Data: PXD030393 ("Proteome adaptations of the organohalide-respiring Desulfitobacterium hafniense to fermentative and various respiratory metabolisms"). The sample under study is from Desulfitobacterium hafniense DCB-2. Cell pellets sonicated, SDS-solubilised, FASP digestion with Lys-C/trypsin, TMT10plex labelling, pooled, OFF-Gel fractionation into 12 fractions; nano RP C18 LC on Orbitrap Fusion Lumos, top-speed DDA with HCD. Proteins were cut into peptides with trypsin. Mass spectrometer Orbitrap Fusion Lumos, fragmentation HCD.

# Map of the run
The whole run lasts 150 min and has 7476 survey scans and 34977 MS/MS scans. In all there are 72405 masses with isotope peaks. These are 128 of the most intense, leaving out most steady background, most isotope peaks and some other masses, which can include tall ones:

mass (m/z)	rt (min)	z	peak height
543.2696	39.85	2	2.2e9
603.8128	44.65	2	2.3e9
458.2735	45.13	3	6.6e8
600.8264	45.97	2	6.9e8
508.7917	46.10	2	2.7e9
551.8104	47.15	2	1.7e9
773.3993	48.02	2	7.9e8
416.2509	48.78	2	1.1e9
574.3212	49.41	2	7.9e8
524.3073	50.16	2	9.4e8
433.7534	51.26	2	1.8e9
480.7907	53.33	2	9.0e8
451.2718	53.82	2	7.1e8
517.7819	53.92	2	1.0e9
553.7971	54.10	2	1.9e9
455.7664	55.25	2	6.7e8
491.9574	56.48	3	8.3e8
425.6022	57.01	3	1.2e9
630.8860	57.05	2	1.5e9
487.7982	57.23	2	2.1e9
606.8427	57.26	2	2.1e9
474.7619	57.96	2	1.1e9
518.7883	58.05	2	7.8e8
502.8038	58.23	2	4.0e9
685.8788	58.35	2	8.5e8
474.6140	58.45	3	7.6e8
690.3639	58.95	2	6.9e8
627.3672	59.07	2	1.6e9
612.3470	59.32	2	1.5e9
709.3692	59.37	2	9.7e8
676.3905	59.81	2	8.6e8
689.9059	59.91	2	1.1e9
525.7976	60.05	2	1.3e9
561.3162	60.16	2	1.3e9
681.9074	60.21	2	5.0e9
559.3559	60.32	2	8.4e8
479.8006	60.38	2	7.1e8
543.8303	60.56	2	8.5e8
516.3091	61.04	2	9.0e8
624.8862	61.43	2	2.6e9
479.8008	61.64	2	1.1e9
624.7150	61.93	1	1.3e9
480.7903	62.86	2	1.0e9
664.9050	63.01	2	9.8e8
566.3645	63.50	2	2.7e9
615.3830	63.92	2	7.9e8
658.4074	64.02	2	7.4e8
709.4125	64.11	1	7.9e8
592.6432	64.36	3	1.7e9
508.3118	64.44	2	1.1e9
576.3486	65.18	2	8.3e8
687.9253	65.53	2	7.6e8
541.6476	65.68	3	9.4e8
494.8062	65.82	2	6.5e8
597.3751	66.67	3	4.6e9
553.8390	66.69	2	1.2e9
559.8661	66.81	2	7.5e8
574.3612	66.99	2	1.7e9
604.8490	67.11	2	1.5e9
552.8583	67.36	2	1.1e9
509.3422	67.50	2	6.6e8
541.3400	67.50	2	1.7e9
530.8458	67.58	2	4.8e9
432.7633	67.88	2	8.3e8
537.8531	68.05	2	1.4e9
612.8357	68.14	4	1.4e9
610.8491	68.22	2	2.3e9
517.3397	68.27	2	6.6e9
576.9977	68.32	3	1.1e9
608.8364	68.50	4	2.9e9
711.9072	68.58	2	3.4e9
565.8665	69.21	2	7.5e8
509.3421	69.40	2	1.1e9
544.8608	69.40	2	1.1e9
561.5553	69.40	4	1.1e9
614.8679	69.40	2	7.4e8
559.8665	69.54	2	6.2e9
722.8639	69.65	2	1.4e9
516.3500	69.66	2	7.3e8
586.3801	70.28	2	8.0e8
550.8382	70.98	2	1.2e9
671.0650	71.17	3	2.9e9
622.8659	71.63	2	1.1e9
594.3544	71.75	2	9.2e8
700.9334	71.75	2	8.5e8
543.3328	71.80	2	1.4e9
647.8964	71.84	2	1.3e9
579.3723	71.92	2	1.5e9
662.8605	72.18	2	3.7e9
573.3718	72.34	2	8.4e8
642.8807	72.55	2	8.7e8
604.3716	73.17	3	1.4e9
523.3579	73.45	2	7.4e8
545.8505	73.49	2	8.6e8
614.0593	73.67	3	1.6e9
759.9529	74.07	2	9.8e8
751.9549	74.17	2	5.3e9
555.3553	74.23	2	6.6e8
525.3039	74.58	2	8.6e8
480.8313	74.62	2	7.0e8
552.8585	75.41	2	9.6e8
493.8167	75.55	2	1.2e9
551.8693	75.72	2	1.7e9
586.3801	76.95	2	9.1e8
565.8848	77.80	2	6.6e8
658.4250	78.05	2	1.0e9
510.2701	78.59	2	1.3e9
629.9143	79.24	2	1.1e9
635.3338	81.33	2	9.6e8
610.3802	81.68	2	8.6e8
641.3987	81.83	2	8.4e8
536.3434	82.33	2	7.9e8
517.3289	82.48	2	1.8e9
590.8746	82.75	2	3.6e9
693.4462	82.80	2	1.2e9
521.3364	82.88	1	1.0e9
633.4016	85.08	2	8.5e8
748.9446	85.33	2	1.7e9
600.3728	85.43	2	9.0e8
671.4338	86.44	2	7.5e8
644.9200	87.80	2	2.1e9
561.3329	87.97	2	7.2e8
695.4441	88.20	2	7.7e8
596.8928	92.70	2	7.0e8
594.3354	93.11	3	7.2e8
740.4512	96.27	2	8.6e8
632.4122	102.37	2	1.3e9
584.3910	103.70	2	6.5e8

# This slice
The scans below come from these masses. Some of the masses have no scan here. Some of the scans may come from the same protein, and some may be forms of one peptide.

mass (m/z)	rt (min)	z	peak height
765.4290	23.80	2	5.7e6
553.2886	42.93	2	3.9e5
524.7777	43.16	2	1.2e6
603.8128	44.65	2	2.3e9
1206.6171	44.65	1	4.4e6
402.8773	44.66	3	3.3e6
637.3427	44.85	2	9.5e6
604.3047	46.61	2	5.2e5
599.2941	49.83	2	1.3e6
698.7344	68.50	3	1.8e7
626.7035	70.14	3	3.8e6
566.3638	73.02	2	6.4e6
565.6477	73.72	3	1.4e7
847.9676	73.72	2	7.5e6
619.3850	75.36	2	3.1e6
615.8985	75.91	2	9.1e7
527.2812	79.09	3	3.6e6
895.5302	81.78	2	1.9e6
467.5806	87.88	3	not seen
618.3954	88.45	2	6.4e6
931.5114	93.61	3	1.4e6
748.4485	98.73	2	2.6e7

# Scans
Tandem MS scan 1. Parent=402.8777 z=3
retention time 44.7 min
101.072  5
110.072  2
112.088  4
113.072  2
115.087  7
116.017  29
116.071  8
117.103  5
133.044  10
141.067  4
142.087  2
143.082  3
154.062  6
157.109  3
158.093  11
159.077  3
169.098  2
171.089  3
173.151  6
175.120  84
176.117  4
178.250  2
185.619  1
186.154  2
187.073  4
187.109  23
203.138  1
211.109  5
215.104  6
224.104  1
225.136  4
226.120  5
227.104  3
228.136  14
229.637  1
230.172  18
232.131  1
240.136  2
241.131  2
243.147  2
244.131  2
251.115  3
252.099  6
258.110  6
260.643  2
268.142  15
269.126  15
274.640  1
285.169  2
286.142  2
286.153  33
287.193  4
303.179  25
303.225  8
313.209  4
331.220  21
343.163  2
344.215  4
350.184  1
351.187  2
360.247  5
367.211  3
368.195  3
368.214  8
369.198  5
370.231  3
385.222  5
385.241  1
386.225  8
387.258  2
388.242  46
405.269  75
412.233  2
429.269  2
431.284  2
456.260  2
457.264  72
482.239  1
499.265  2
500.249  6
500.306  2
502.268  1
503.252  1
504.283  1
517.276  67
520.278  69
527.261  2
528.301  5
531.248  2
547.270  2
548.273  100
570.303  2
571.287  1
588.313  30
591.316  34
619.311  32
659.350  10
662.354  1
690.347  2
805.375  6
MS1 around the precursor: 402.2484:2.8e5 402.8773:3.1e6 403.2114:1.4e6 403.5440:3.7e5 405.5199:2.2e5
Peptide call: [TMT6plex]-TGC[Carbamidomethyl]AADVQR (high, 99%)
Fragment matches: 175.12 y1 | 303.18 y2 | 517.28 y4 | 588.31 y5 | 659.35 y6 | 331.22 b1 | 388.24 b2 | 548.27 b3 | 619.31 b4 | 690.35 b5 | 805.38 b6 | 157.11 y1-18 | 158.09 y1-17 | 285.17 y2-18 | 286.15 y2-17 | 385.22 y3-17 | 499.27 y4-18 | 500.25 y4-17 | 570.30 y5-18 | 571.29 y5-17 | 370.23 b2-18 | 303.23 a1 | 360.25 a2 | 520.28 a3 | 591.32 a4 | 662.35 a5 | 115.09 int. AA-28 | 143.08 int. AA | 159.08 int. AD-28 | 187.07 int. AD | 187.11 int. DV-28 | 215.10 int. DV | 228.14 int. VQ | 258.11 int. AAD | 286.14 int. ADV | 343.16 int. DVQ | 101.07 immonium Q | 112.09 immonium R-17 | 133.04 immonium C(cam) | 230.17 tag ion

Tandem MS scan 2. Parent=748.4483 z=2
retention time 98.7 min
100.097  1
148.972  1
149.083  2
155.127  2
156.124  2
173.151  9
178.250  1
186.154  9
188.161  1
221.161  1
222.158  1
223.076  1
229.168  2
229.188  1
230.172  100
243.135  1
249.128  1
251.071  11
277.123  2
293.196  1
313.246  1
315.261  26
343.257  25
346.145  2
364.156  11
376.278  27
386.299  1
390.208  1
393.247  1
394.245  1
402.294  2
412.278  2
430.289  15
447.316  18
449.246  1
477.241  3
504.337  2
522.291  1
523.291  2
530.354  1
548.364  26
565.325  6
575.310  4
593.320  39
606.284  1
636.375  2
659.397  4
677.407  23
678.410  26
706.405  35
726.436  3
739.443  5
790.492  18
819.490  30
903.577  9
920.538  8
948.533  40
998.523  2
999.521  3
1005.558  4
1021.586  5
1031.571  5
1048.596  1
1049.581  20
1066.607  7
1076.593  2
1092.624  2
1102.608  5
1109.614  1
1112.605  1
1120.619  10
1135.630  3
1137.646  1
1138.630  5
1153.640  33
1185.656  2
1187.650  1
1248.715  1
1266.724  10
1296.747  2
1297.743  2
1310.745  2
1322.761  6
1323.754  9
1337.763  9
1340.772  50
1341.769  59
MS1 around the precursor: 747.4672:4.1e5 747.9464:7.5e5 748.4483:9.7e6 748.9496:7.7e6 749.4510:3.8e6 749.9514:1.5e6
Peptide call: [TMT6plex]-ISM[Dioxidation]LLETAK[TMT6plex] (fairly high, 90%)
Fragment matches: 376.28 y1 | 447.32 y2 | 548.36 y3 | 677.41 y4 | 790.49 y5 | 903.58 y6 | 1066.61 y7 | 1153.64 y8 | 343.26 b1 | 430.29 b2 | 593.32 b3 | 706.41 b4 | 819.49 b5 | 948.53 b6 | 1049.58 b7 | 1120.62 b8 | 530.35 y3-18 | 659.40 y4-18 | 1048.60 y7-18 | 1135.63 y8-18 | 412.28 b2-18 | 575.31 b3-18 | 1031.57 b7-18 | 1102.61 b8-18 | 315.26 a1 | 402.29 a2 | 565.33 a3 | 678.41 a4 | 920.54 a6 | 1021.59 a7 | 1092.62 a8 | 739.44 p-18^2 | 223.08 int. SM[Dioxidation]-28 | 243.14 int. LE | 249.13 int. M[Dioxidation]L-28 | 251.07 int. SM[Dioxidation] | 277.12 int. M[Dioxidation]L | 346.15 int. SM[Dioxidation]L-18 | 364.16 int. SM[Dioxidation]L | 390.21 int. M[Dioxidation]LL | 477.24 int. SM[Dioxidation]LL | 230.17 tag ion

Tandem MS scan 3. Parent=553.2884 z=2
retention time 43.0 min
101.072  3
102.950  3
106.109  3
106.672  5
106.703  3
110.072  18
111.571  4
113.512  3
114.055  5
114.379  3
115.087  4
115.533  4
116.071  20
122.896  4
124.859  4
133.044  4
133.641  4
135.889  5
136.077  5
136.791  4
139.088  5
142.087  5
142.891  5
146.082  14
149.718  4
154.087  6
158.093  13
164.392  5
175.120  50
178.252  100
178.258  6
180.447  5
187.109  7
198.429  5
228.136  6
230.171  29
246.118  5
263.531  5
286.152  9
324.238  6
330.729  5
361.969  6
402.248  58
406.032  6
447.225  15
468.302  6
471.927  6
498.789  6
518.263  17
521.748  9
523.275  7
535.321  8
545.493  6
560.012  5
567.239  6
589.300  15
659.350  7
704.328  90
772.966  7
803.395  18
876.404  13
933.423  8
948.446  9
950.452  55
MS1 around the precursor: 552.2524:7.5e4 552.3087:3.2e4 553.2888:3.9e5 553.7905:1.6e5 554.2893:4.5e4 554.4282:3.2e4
Compared with scan 1, the neutral mass is about 101.05 Da lighter. Shared peaks include that scan's y1 and y6. Moved by the same mass: that scan's b3 to 447.23 (b2 here), b4 to 518.26 (b3 here), b5 to 589.30 (b4 here), b6 to 704.33 (b5 here).
Peptide call: [TMT6plex]-GC[Carbamidomethyl]AADVQR (high, 98%)
Fragment matches: 175.12 y1 | 402.25 y3 | 659.35 y6 | 447.23 b2 | 518.26 b3 | 589.30 b4 | 704.33 b5 | 803.40 b6 | 158.09 y1-17 | 286.15 y2-17 | 101.07 immonium Q | 133.04 immonium C(cam) | 230.17 tag ion

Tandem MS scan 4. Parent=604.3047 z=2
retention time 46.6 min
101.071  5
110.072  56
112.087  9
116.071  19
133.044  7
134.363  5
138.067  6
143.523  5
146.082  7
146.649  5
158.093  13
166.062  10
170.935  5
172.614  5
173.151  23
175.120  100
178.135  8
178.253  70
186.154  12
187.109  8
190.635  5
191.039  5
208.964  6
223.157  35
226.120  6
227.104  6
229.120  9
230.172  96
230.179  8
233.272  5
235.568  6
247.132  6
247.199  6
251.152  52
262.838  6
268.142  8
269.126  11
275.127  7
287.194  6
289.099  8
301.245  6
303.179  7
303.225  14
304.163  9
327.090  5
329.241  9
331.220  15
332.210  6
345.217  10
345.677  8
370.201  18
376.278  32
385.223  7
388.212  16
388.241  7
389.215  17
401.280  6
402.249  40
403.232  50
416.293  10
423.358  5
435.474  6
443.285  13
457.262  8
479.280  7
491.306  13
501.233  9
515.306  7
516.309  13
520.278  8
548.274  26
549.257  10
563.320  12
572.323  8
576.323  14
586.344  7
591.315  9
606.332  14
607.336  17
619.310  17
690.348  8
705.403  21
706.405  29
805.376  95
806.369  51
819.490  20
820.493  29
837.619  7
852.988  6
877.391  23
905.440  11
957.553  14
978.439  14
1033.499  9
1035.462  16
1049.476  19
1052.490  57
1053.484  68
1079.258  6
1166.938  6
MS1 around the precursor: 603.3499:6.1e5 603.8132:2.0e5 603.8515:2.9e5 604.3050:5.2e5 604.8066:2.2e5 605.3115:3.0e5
Compared with scan 1, the neutral mass is about 0.98 Da heavier. Recurring here: that scan's b1, b2, b3, b4, b5, b6 and y1. Shifted by that mass: scan 1's y2 to 304.16.
Peptide call: [TMT6plex]-TGC[Carbamidomethyl]AADVQ[Deamidated]R (fairly high, 95%)
Fragment matches: 175.12 y1 | 304.16 y2 | 403.23 y3 | 877.39 y8 | 331.22 b1 | 388.24 b2 | 548.27 b3 | 619.31 b4 | 690.35 b5 | 805.38 b6 | 158.09 y1-17 | 385.22 y3-18 | 501.23 y4-17 | 303.23 a1 | 520.28 a3 | 591.32 a4 | 289.10 int. GC[Carbamidomethyl]A | 112.09 immonium R-17 | 133.04 immonium C(cam) | 230.17 tag ion

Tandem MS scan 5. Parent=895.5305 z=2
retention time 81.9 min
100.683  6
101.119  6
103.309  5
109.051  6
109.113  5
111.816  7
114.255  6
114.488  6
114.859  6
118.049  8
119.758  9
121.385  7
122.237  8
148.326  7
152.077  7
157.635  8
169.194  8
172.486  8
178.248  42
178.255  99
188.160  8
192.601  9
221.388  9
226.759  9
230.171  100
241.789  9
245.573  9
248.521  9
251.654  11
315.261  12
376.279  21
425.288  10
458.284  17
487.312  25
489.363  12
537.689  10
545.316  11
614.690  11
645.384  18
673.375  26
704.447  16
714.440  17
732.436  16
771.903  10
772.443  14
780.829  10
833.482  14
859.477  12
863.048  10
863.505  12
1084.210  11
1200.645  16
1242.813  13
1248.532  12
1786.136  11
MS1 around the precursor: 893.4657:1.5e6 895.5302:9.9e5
Peptide call: [TMT6plex]-VESQVSNLNTLK[TMT6plex] (high, 99%)
Fragment matches: 376.28 y1 | 489.36 y2 | 704.45 y4 | 458.28 b2 | 545.32 b3 | 673.38 b4 | 772.44 b5 | 859.48 b6 | 1200.65 b9 | 645.38 a4 | 230.17 tag ion

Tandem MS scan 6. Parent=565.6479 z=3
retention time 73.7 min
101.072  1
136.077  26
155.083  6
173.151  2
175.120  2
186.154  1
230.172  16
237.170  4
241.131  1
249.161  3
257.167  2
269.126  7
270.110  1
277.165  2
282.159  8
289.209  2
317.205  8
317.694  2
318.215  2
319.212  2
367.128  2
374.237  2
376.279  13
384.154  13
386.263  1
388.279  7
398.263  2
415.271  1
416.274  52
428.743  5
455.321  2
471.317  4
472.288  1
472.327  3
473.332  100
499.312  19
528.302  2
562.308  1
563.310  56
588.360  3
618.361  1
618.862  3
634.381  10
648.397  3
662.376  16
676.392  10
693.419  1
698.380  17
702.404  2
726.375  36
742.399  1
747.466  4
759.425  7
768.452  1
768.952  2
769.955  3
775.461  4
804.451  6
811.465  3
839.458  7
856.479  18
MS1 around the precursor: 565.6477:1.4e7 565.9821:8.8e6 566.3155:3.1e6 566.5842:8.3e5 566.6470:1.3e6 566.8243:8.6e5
Peptide call: [TMT6plex]-SVM[Oxidation]YIPGNN[Deamidated]PK[TMT6plex] (high, 98%)
Fragment matches: 376.28 y1 | 473.33 y2 | 237.17 y2^2 | 588.36 y3 | 702.40 y4 | 759.43 y5 | 856.48 y6 | 428.74 y6^2 | 317.21 b1 | 416.27 b2 | 563.31 b3 | 726.38 b4 | 839.46 b5 | 455.32 y2-18 | 742.40 y5-17 | 398.26 b2-18 | 499.31 b3-64 | 662.38 b4-64 | 775.46 b5-64 | 289.21 a1 | 388.28 a2 | 698.38 a4 | 811.47 a5 | 155.08 int. PG | 269.13 int. PGN | 384.15 int. PGNN[Deamidated] | 136.08 immonium Y | 230.17 tag ion

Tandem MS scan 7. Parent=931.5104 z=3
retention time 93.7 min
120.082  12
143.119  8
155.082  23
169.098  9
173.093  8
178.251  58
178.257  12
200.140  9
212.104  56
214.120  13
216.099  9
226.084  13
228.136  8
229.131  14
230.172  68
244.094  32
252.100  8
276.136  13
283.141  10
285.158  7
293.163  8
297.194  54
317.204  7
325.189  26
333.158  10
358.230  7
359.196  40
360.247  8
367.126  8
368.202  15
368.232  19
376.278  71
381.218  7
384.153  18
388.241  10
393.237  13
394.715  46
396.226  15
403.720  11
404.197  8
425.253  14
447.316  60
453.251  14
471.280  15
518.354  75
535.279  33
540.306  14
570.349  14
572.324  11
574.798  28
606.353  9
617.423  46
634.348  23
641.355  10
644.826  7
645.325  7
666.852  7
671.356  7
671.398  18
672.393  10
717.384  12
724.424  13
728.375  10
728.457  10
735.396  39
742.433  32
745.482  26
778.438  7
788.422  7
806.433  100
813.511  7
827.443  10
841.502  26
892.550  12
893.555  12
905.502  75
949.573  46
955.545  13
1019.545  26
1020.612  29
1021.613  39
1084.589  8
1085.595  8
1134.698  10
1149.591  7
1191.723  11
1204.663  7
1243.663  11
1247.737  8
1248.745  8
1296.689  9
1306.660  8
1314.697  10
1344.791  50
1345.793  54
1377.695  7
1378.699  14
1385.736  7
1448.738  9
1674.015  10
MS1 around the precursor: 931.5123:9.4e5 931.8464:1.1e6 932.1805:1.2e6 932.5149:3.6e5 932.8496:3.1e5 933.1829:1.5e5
Peptide call: [TMT6plex]-SAM[Oxidation]VTAVNEGTAAPGGIAGFQVAAK[TMT6plex] (high, 99%)
Fragment matches: 376.28 y1 | 447.32 y2 | 518.35 y3 | 617.42 y4 | 745.48 y5 | 892.55 y6 | 949.57 y7 | 1020.61 y8 | 1247.74 y11 | 1344.79 y12 | 317.20 b1 | 388.24 b2 | 535.28 b3 | 634.35 b4 | 735.40 b5 | 806.43 b6 | 905.50 b7 | 1019.55 b8 | 1306.66 b11 | 1377.70 b12 | 1448.74 b13 | 728.46 y5-17 | 471.28 b3-64 | 570.35 b4-64 | 671.40 b5-64 | 717.38 b5-18 | 742.43 b6-64 | 788.42 b6-18 | 841.50 b7-64 | 955.55 b8-64 | 1084.59 b9-64 | 360.25 a2 | 606.35 a4 | 778.44 a6 | 155.08 int. PG | 169.10 int. AP | 173.09 int. TA | 200.14 int. QV-28 | 212.10 int. PGG | 214.12 int. VN | 216.10 int. NE-28 | 226.08 int. NE-18 | 228.14 int. QV | 244.09 int. NE | 276.14 int. FQ | 283.14 int. APGG | 285.16 int. AVN | 325.19 int. PGGI | 333.16 int. GFQ | 396.23 int. PGGIA | 404.20 int. AGFQ | 453.25 int. PGGIAG | 120.08 immonium F | 230.17 tag ion | 893.56 y6+i | 1085.60 b9-64+i | 1248.75 y11+i | 1345.79 y12+i

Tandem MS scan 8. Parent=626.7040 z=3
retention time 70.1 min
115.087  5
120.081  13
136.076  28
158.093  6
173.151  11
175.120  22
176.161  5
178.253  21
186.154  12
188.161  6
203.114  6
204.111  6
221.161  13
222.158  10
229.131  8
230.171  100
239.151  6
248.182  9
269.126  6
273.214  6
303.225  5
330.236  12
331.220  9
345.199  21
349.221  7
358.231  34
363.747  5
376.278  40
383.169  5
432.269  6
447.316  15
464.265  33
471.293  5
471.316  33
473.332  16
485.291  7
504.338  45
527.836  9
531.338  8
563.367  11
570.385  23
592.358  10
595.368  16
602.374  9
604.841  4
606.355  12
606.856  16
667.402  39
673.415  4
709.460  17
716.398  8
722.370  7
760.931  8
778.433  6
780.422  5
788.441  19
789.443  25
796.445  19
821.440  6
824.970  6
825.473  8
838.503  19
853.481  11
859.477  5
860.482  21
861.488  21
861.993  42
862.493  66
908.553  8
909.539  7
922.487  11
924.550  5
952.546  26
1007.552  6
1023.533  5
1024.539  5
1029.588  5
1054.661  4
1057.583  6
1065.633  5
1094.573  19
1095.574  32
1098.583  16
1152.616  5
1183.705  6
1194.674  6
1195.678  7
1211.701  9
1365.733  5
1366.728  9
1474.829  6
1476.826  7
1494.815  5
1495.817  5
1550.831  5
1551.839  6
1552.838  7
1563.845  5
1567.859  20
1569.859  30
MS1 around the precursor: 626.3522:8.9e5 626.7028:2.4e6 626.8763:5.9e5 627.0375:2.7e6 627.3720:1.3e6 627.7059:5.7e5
Peptide call: [TMT6plex]-QIVRENLEYGAK[TMT6plex] (high, 99%)
Fragment matches: 376.28 y1 | 447.32 y2 | 504.34 y3 | 667.40 y4 | 796.45 y5 | 909.54 y6 | 1152.62 y8 | 358.23 b1 | 471.32 b2 | 570.39 b3 | 363.75 b4^2 | 485.29 b6^2 | 1211.70 b8 | 606.36 b8^2 | 716.40 b10^2 | 778.43 y5-18 | 709.46 b4-17 | 838.50 b5-17 | 952.55 b6-17 | 1065.63 b7-17 | 1194.67 b8-17 | 330.24 a1 | 1183.71 a8 | 136.08 immonium Y | 230.17 tag ion | 606.86 b8^2+i | 1195.68 b8-17+i

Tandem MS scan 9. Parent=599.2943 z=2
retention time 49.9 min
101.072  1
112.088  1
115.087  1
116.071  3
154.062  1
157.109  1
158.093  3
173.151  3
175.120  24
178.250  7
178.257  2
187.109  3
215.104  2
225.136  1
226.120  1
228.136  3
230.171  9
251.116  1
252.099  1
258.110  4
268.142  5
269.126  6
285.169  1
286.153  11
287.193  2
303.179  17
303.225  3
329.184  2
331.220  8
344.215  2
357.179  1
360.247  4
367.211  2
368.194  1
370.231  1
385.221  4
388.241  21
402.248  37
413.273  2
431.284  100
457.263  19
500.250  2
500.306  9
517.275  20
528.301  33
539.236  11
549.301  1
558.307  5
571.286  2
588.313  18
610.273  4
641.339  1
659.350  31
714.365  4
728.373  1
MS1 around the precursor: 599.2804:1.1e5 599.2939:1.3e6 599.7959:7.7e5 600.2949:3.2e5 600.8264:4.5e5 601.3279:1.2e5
Against scan 1, the neutral mass is about 9.04 Da lighter. Recurring here: scan 1's b1, b2, y1, y2, y4, y5 and y6. Moved by the same mass: that scan's b3 to 539.24, b4 to 610.27.
Peptide call: [TMT6plex]-TGC[Trioxidation]AADVQR (fairly high, 90%)
Fragment matches: 175.12 y1 | 303.18 y2 | 402.25 y3 | 517.28 y4 | 588.31 y5 | 659.35 y6 | 331.22 b1 | 388.24 b2 | 539.24 b3 | 610.27 b4 | 157.11 y1-18 | 158.09 y1-17 | 285.17 y2-18 | 286.15 y2-17 | 385.22 y3-17 | 500.25 y4-17 | 571.29 y5-17 | 641.34 y6-18 | 370.23 b2-18 | 303.23 a1 | 360.25 a2 | 187.11 int. DV-28 | 215.10 int. DV | 228.14 int. VQ | 258.11 int. AAD | 357.18 int. AADV | 101.07 immonium Q | 112.09 immonium R-17 | 230.17 tag ion

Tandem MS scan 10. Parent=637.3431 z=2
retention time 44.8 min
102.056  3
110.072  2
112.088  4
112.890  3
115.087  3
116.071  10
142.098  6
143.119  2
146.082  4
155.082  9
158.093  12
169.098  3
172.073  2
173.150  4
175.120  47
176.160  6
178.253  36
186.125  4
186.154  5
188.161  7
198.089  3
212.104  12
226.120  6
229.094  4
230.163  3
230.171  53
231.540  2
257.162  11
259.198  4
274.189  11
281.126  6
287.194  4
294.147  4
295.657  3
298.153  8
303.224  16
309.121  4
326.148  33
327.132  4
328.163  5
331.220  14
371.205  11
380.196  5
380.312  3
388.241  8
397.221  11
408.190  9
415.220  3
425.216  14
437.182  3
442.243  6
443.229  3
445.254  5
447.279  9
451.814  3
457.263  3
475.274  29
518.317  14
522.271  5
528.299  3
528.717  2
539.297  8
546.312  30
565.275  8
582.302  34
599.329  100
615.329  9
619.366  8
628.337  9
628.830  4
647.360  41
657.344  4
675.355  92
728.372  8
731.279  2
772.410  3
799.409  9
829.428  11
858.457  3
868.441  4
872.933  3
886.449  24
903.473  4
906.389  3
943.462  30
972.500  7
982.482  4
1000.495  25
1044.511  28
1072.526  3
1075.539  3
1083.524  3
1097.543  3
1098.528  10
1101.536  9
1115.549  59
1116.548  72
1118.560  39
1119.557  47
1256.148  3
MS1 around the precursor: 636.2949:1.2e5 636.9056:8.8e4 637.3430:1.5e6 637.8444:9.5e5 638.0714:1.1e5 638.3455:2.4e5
Peptide call: [TMT6plex]-TGSAEPGGNVR (high, 99%)
Fragment matches: 175.12 y1 | 274.19 y2 | 445.25 y4 | 599.33 y6 | 728.37 y7 | 799.41 y8 | 943.46 y10 | 331.22 b1 | 388.24 b2 | 475.27 b3 | 546.31 b4 | 675.36 b5 | 772.41 b6 | 829.43 b7 | 886.45 b8 | 1000.50 b9 | 158.09 y1-17 | 257.16 y2-17 | 371.21 y3-17 | 582.30 y6-17 | 457.26 b3-18 | 528.30 b4-18 | 657.34 b5-18 | 868.44 b8-18 | 982.48 b9-18 | 303.22 a1 | 447.28 a3 | 518.32 a4 | 647.36 a5 | 858.46 a8 | 972.50 a9 | 628.34 p-18^2 | 628.83 p-17^2 | 155.08 int. PG | 172.07 int. GN | 212.10 int. PGG | 229.09 int. GGN | 326.15 int. PGGN | 328.16 int. GGNV | 425.22 int. PGGNV | 102.06 immonium E | 112.09 immonium R-17 | 230.17 tag ion

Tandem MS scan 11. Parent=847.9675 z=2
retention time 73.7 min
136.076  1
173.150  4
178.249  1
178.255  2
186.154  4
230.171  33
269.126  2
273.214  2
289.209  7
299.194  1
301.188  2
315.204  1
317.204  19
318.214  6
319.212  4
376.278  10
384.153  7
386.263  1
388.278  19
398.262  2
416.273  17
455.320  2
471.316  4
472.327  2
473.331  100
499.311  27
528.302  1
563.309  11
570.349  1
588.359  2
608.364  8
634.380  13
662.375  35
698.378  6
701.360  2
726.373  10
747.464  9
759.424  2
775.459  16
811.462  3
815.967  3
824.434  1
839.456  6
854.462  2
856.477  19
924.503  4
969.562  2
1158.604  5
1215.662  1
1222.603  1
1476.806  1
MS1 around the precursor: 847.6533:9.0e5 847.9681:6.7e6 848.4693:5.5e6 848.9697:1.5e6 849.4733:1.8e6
Same neutral mass as scan 6, at another charge and at about the same time. The peaks in common include scan 6's b3, b4, b5, y1, y2, y3, y5 and y6.
Peptide call: [TMT6plex]-SVM[Oxidation]YIPGNN[Deamidated]PK[TMT6plex] (high, 99%)
Fragment matches: 376.28 y1 | 473.33 y2 | 588.36 y3 | 759.42 y5 | 856.48 y6 | 969.56 y7 | 317.20 b1 | 416.27 b2 | 563.31 b3 | 726.37 b4 | 839.46 b5 | 1222.60 b9 | 455.32 y2-18 | 570.35 y3-18 | 1215.66 y9-64 | 398.26 b2-18 | 499.31 b3-64 | 662.38 b4-64 | 775.46 b5-64 | 1158.60 b9-64 | 289.21 a1 | 388.28 a2 | 698.38 a4 | 811.46 a5 | 815.97 p-64^2 | 269.13 int. PGN | 384.15 int. PGNN[Deamidated] | 136.08 immonium Y | 230.17 tag ion

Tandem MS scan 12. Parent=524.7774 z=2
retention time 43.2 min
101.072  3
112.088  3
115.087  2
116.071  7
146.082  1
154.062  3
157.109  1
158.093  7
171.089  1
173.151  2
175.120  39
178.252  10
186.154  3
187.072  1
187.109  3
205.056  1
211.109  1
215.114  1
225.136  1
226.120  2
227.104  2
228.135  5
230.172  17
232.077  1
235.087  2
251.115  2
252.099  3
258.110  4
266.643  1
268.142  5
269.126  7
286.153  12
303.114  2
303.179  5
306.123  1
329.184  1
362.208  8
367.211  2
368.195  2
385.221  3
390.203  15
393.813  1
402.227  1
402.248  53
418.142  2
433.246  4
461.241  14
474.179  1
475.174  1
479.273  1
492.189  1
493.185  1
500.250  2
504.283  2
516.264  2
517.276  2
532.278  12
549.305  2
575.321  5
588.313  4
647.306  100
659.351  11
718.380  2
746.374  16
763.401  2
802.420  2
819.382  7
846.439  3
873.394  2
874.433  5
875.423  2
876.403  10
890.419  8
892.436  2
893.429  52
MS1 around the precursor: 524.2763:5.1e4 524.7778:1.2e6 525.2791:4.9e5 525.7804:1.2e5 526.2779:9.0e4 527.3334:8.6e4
Against scan 3, this peptide measures about 57.02 Da lighter. The peaks in common include that scan's y1, y3 and y6. Moved by the same mass: that scan's b2 to 390.20 (b1 here), b3 to 461.24 (b2 here), b4 to 532.28 (b3 here), b5 to 647.31 (b4 here), b6 to 746.37 (b5 here).
Peptide call: [TMT6plex]-C[Carbamidomethyl]AADVQR (high, 99%)
Fragment matches: 175.12 y1 | 303.18 y2 | 402.25 y3 | 517.28 y4 | 588.31 y5 | 659.35 y6 | 390.20 b1 | 461.24 b2 | 532.28 b3 | 647.31 b4 | 746.37 b5 | 874.43 b6 | 157.11 y1-18 | 158.09 y1-17 | 286.15 y2-17 | 385.22 y3-17 | 500.25 y4-17 | 362.21 a1 | 433.25 a2 | 504.28 a3 | 718.38 a5 | 846.44 a6 | 516.26 p-17^2 | 187.07 int. AD | 228.14 int. VQ | 258.11 int. AAD | 101.07 immonium Q | 112.09 immonium R-17 | 230.17 tag ion

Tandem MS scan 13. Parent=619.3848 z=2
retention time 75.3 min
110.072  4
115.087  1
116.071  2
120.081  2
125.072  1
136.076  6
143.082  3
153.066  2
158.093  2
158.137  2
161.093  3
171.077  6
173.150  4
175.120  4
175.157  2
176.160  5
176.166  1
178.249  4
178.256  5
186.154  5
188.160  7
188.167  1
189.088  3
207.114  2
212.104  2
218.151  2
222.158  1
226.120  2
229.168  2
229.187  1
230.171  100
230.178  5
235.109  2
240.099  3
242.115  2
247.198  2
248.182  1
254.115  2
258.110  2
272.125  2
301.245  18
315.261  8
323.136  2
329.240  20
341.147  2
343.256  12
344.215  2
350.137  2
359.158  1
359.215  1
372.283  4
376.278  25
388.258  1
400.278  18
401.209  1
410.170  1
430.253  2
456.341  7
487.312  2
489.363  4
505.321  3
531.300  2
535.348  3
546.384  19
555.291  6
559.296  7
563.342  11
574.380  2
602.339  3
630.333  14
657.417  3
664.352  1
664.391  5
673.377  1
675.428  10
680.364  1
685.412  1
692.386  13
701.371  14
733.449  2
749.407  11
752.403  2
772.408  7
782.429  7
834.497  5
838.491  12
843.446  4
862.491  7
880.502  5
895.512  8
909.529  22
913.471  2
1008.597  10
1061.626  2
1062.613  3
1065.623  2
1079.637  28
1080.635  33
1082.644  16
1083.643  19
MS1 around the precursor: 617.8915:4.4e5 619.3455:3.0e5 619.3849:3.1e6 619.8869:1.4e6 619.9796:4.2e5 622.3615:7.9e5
Peptide call: [TMT6plex]-VAYEGLK[TMT6plex] (high, 99%)
Fragment matches: 376.28 y1 | 489.36 y2 | 546.38 y3 | 675.43 y4 | 838.49 y5 | 909.53 y6 | 329.24 b1 | 400.28 b2 | 563.34 b3 | 692.39 b4 | 749.41 b5 | 862.49 b6 | 657.42 y4-18 | 301.25 a1 | 372.28 a2 | 535.35 a3 | 664.39 a4 | 834.50 a6 | 350.14 int. YEG | 136.08 immonium Y | 230.17 tag ion

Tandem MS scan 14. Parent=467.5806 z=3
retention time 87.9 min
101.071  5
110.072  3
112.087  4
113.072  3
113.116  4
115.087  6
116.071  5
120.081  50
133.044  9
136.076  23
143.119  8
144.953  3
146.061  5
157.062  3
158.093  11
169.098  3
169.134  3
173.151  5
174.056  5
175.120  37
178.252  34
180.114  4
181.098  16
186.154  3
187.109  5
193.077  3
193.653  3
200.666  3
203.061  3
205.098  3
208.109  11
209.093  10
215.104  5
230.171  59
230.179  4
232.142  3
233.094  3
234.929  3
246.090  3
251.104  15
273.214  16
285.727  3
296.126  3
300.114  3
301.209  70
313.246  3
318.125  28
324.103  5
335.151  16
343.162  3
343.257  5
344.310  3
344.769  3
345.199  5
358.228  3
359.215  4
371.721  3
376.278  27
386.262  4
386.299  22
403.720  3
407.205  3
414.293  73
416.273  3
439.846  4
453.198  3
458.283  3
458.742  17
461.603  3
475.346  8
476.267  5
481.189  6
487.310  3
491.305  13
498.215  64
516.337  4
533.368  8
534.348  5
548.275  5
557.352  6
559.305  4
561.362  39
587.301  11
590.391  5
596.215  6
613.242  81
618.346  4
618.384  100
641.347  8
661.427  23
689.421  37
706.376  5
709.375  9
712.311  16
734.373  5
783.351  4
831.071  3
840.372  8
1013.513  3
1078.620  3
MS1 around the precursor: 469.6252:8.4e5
Peptide call: [TMT6plex]-AIFGAVDYC[Carbamidomethyl]R (high, 99%)
Fragment matches: 175.12 y1 | 335.15 y2 | 498.22 y3 | 613.24 y4 | 712.31 y5 | 783.35 y6 | 840.37 y7 | 301.21 b1 | 414.29 b2 | 561.36 b3 | 618.38 b4 | 689.42 b5 | 158.09 y1-17 | 318.13 y2-17 | 481.19 y3-17 | 596.22 y4-17 | 273.21 a1 | 386.30 a2 | 533.37 a3 | 590.39 a4 | 661.43 a5 | 187.11 int. VD-28 | 205.10 int. FG | 215.10 int. VD | 324.10 int. YC[Carbamidomethyl] | 343.16 int. GAVD | 112.09 immonium R-17 | 120.08 immonium F | 133.04 immonium C(cam) | 136.08 immonium Y | 230.17 tag ion

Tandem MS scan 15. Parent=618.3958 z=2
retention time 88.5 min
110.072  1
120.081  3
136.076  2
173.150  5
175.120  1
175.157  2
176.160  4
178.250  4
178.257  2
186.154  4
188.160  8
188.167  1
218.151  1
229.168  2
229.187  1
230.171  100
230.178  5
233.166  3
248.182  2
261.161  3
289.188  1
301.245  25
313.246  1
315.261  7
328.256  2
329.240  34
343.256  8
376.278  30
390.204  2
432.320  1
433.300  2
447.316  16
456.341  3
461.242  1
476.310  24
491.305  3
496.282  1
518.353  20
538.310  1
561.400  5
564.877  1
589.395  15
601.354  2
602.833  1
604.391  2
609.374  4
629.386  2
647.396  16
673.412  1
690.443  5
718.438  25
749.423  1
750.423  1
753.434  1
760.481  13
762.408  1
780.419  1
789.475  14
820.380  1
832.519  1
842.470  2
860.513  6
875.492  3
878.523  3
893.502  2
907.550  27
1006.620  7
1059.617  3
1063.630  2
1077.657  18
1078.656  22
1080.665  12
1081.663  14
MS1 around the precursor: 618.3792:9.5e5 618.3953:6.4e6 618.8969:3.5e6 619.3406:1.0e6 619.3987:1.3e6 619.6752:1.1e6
Peptide call: [TMT6plex]-VFLEAAK[TMT6plex] (high, 99%)
Fragment matches: 376.28 y1 | 447.32 y2 | 518.35 y3 | 647.40 y4 | 760.48 y5 | 907.55 y6 | 329.24 b1 | 476.31 b2 | 589.40 b3 | 718.44 b4 | 789.48 b5 | 860.51 b6 | 629.39 y4-18 | 301.25 a1 | 561.40 a3 | 690.44 a4 | 832.52 a6 | 233.17 int. FL-28 | 261.16 int. FL | 390.20 int. FLE | 461.24 int. FLEA | 120.08 immonium F | 230.17 tag ion

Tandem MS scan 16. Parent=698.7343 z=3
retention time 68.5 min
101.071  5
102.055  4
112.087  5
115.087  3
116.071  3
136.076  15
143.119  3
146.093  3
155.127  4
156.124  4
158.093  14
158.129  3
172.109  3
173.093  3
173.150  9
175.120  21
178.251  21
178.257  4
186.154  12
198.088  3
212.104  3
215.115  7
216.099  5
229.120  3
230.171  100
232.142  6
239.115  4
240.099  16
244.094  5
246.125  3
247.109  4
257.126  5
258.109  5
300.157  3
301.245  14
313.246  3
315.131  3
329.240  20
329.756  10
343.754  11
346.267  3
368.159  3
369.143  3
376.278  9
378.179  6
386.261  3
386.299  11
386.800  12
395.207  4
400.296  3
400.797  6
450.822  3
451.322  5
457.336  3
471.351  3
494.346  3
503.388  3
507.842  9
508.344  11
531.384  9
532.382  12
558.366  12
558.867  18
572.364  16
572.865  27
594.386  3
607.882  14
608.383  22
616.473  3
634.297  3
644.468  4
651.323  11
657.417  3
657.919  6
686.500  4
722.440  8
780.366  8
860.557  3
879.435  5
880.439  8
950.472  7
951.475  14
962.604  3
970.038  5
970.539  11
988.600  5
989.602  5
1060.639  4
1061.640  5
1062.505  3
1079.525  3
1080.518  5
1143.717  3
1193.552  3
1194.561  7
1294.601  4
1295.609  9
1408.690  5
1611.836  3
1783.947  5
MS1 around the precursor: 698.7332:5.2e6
Peptide call: [TMT6plex]-VK[TMT6plex]ITNEAVEQQYGR via the M+1 peak (high, 99%)
Fragment matches: 175.12 y1 | 232.14 y2 | 395.21 y3 | 651.32 y5 | 780.37 y6 | 879.44 y7 | 950.47 y8 | 1079.53 y9 | 1193.55 y10 | 1294.60 y11 | 329.24 b1 | 686.50 b2 | 343.75 b2^2 | 400.30 b3^2 | 450.82 b4^2 | 507.84 b5^2 | 1143.72 b6 | 572.36 b6^2 | 607.88 b7^2 | 657.42 b8^2 | 158.09 y1-17 | 215.12 y2-17 | 378.18 y3-17 | 634.30 y5-17 | 301.25 a1 | 300.16 int. EAV | 315.13 int. NEA | 101.07 immonium Q | 102.06 immonium E | 112.09 immonium R-17 | 136.08 immonium Y | 230.17 tag ion | 400.80 b3^2+i | 451.32 b4^2+i | 508.34 b5^2+i | 572.87 b6^2+i | 608.38 b7^2+i | 657.92 b8^2+i | 880.44 y7+i | 951.48 y8+i | 1194.56 y10+i | 1295.61 y11+i

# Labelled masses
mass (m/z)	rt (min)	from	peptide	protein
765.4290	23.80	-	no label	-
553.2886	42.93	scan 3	[TMT6plex]-GC[Carbamidomethyl]AADVQR	Citryl-CoA lyase (B8G048)
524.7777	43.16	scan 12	[TMT6plex]-C[Carbamidomethyl]AADVQR	Citryl-CoA lyase (B8G048)
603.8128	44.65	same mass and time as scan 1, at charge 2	[TMT6plex]-TGC[Carbamidomethyl]AADVQR	Citryl-CoA lyase (B8G048)
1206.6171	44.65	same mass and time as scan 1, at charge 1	[TMT6plex]-TGC[Carbamidomethyl]AADVQR	Citryl-CoA lyase (B8G048)
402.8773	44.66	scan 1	[TMT6plex]-TGC[Carbamidomethyl]AADVQR	Citryl-CoA lyase (B8G048)
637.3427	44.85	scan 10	[TMT6plex]-TGSAEPGGNVR	Peptidoglycan glycosyltransferase (B8FS73)
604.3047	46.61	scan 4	[TMT6plex]-TGC[Carbamidomethyl]AADVQ[Deamidated]R	Citryl-CoA lyase (B8G048)
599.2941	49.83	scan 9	[TMT6plex]-TGC[Trioxidation]AADVQR	Citryl-CoA lyase (B8G048)
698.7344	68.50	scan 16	[TMT6plex]-VK[TMT6plex]ITNEAVEQQYGR via the M+1 peak	Citryl-CoA lyase (B8G048)
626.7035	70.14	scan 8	[TMT6plex]-QIVRENLEYGAK[TMT6plex]	Citryl-CoA lyase (B8G048)
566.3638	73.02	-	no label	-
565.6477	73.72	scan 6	[TMT6plex]-SVM[Oxidation]YIPGNN[Deamidated]PK[TMT6plex]	Citryl-CoA lyase (B8G048)
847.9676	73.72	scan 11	[TMT6plex]-SVM[Oxidation]YIPGNN[Deamidated]PK[TMT6plex]	Citryl-CoA lyase (B8G048)
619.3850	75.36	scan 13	[TMT6plex]-VAYEGLK[TMT6plex]	Peptidoglycan glycosyltransferase (B8FS73)
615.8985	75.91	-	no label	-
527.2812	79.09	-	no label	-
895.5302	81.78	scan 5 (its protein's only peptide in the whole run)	[TMT6plex]-VESQVSNLNTLK[TMT6plex]	Transcriptional regulator, LysR family (B8FRG0) (rests on one peptide)
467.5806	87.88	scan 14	[TMT6plex]-AIFGAVDYC[Carbamidomethyl]R	Citryl-CoA lyase (B8G048)
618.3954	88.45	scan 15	[TMT6plex]-VFLEAAK[TMT6plex]	Peptidoglycan glycosyltransferase (B8FS73)
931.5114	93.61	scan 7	[TMT6plex]-SAM[Oxidation]VTAVNEGTAAPGGIAGFQVAAK[TMT6plex]	Peptidoglycan glycosyltransferase (B8FS73)
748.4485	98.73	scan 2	[TMT6plex]-ISM[Dioxidation]LLETAK[TMT6plex]	Citryl-CoA lyase (B8G048)

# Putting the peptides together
- Scans 1, 2, 3, 4, 6, 8, 9, 11, 12, 14 and 16: 8 peptides of Citryl-CoA lyase (Dhaf_3086, B8G048). These scans cover residues 6-16, 47-58, 95-103, 124-132, 150-159 and 163-176 of its 295 residues.
- Scans 7, 10, 13 and 15: 4 peptides of Peptidoglycan glycosyltransferase (Dhaf_3845, B8FS73). These scans cover residues 143-149, 276-282 and 385-420 of its 472 residues.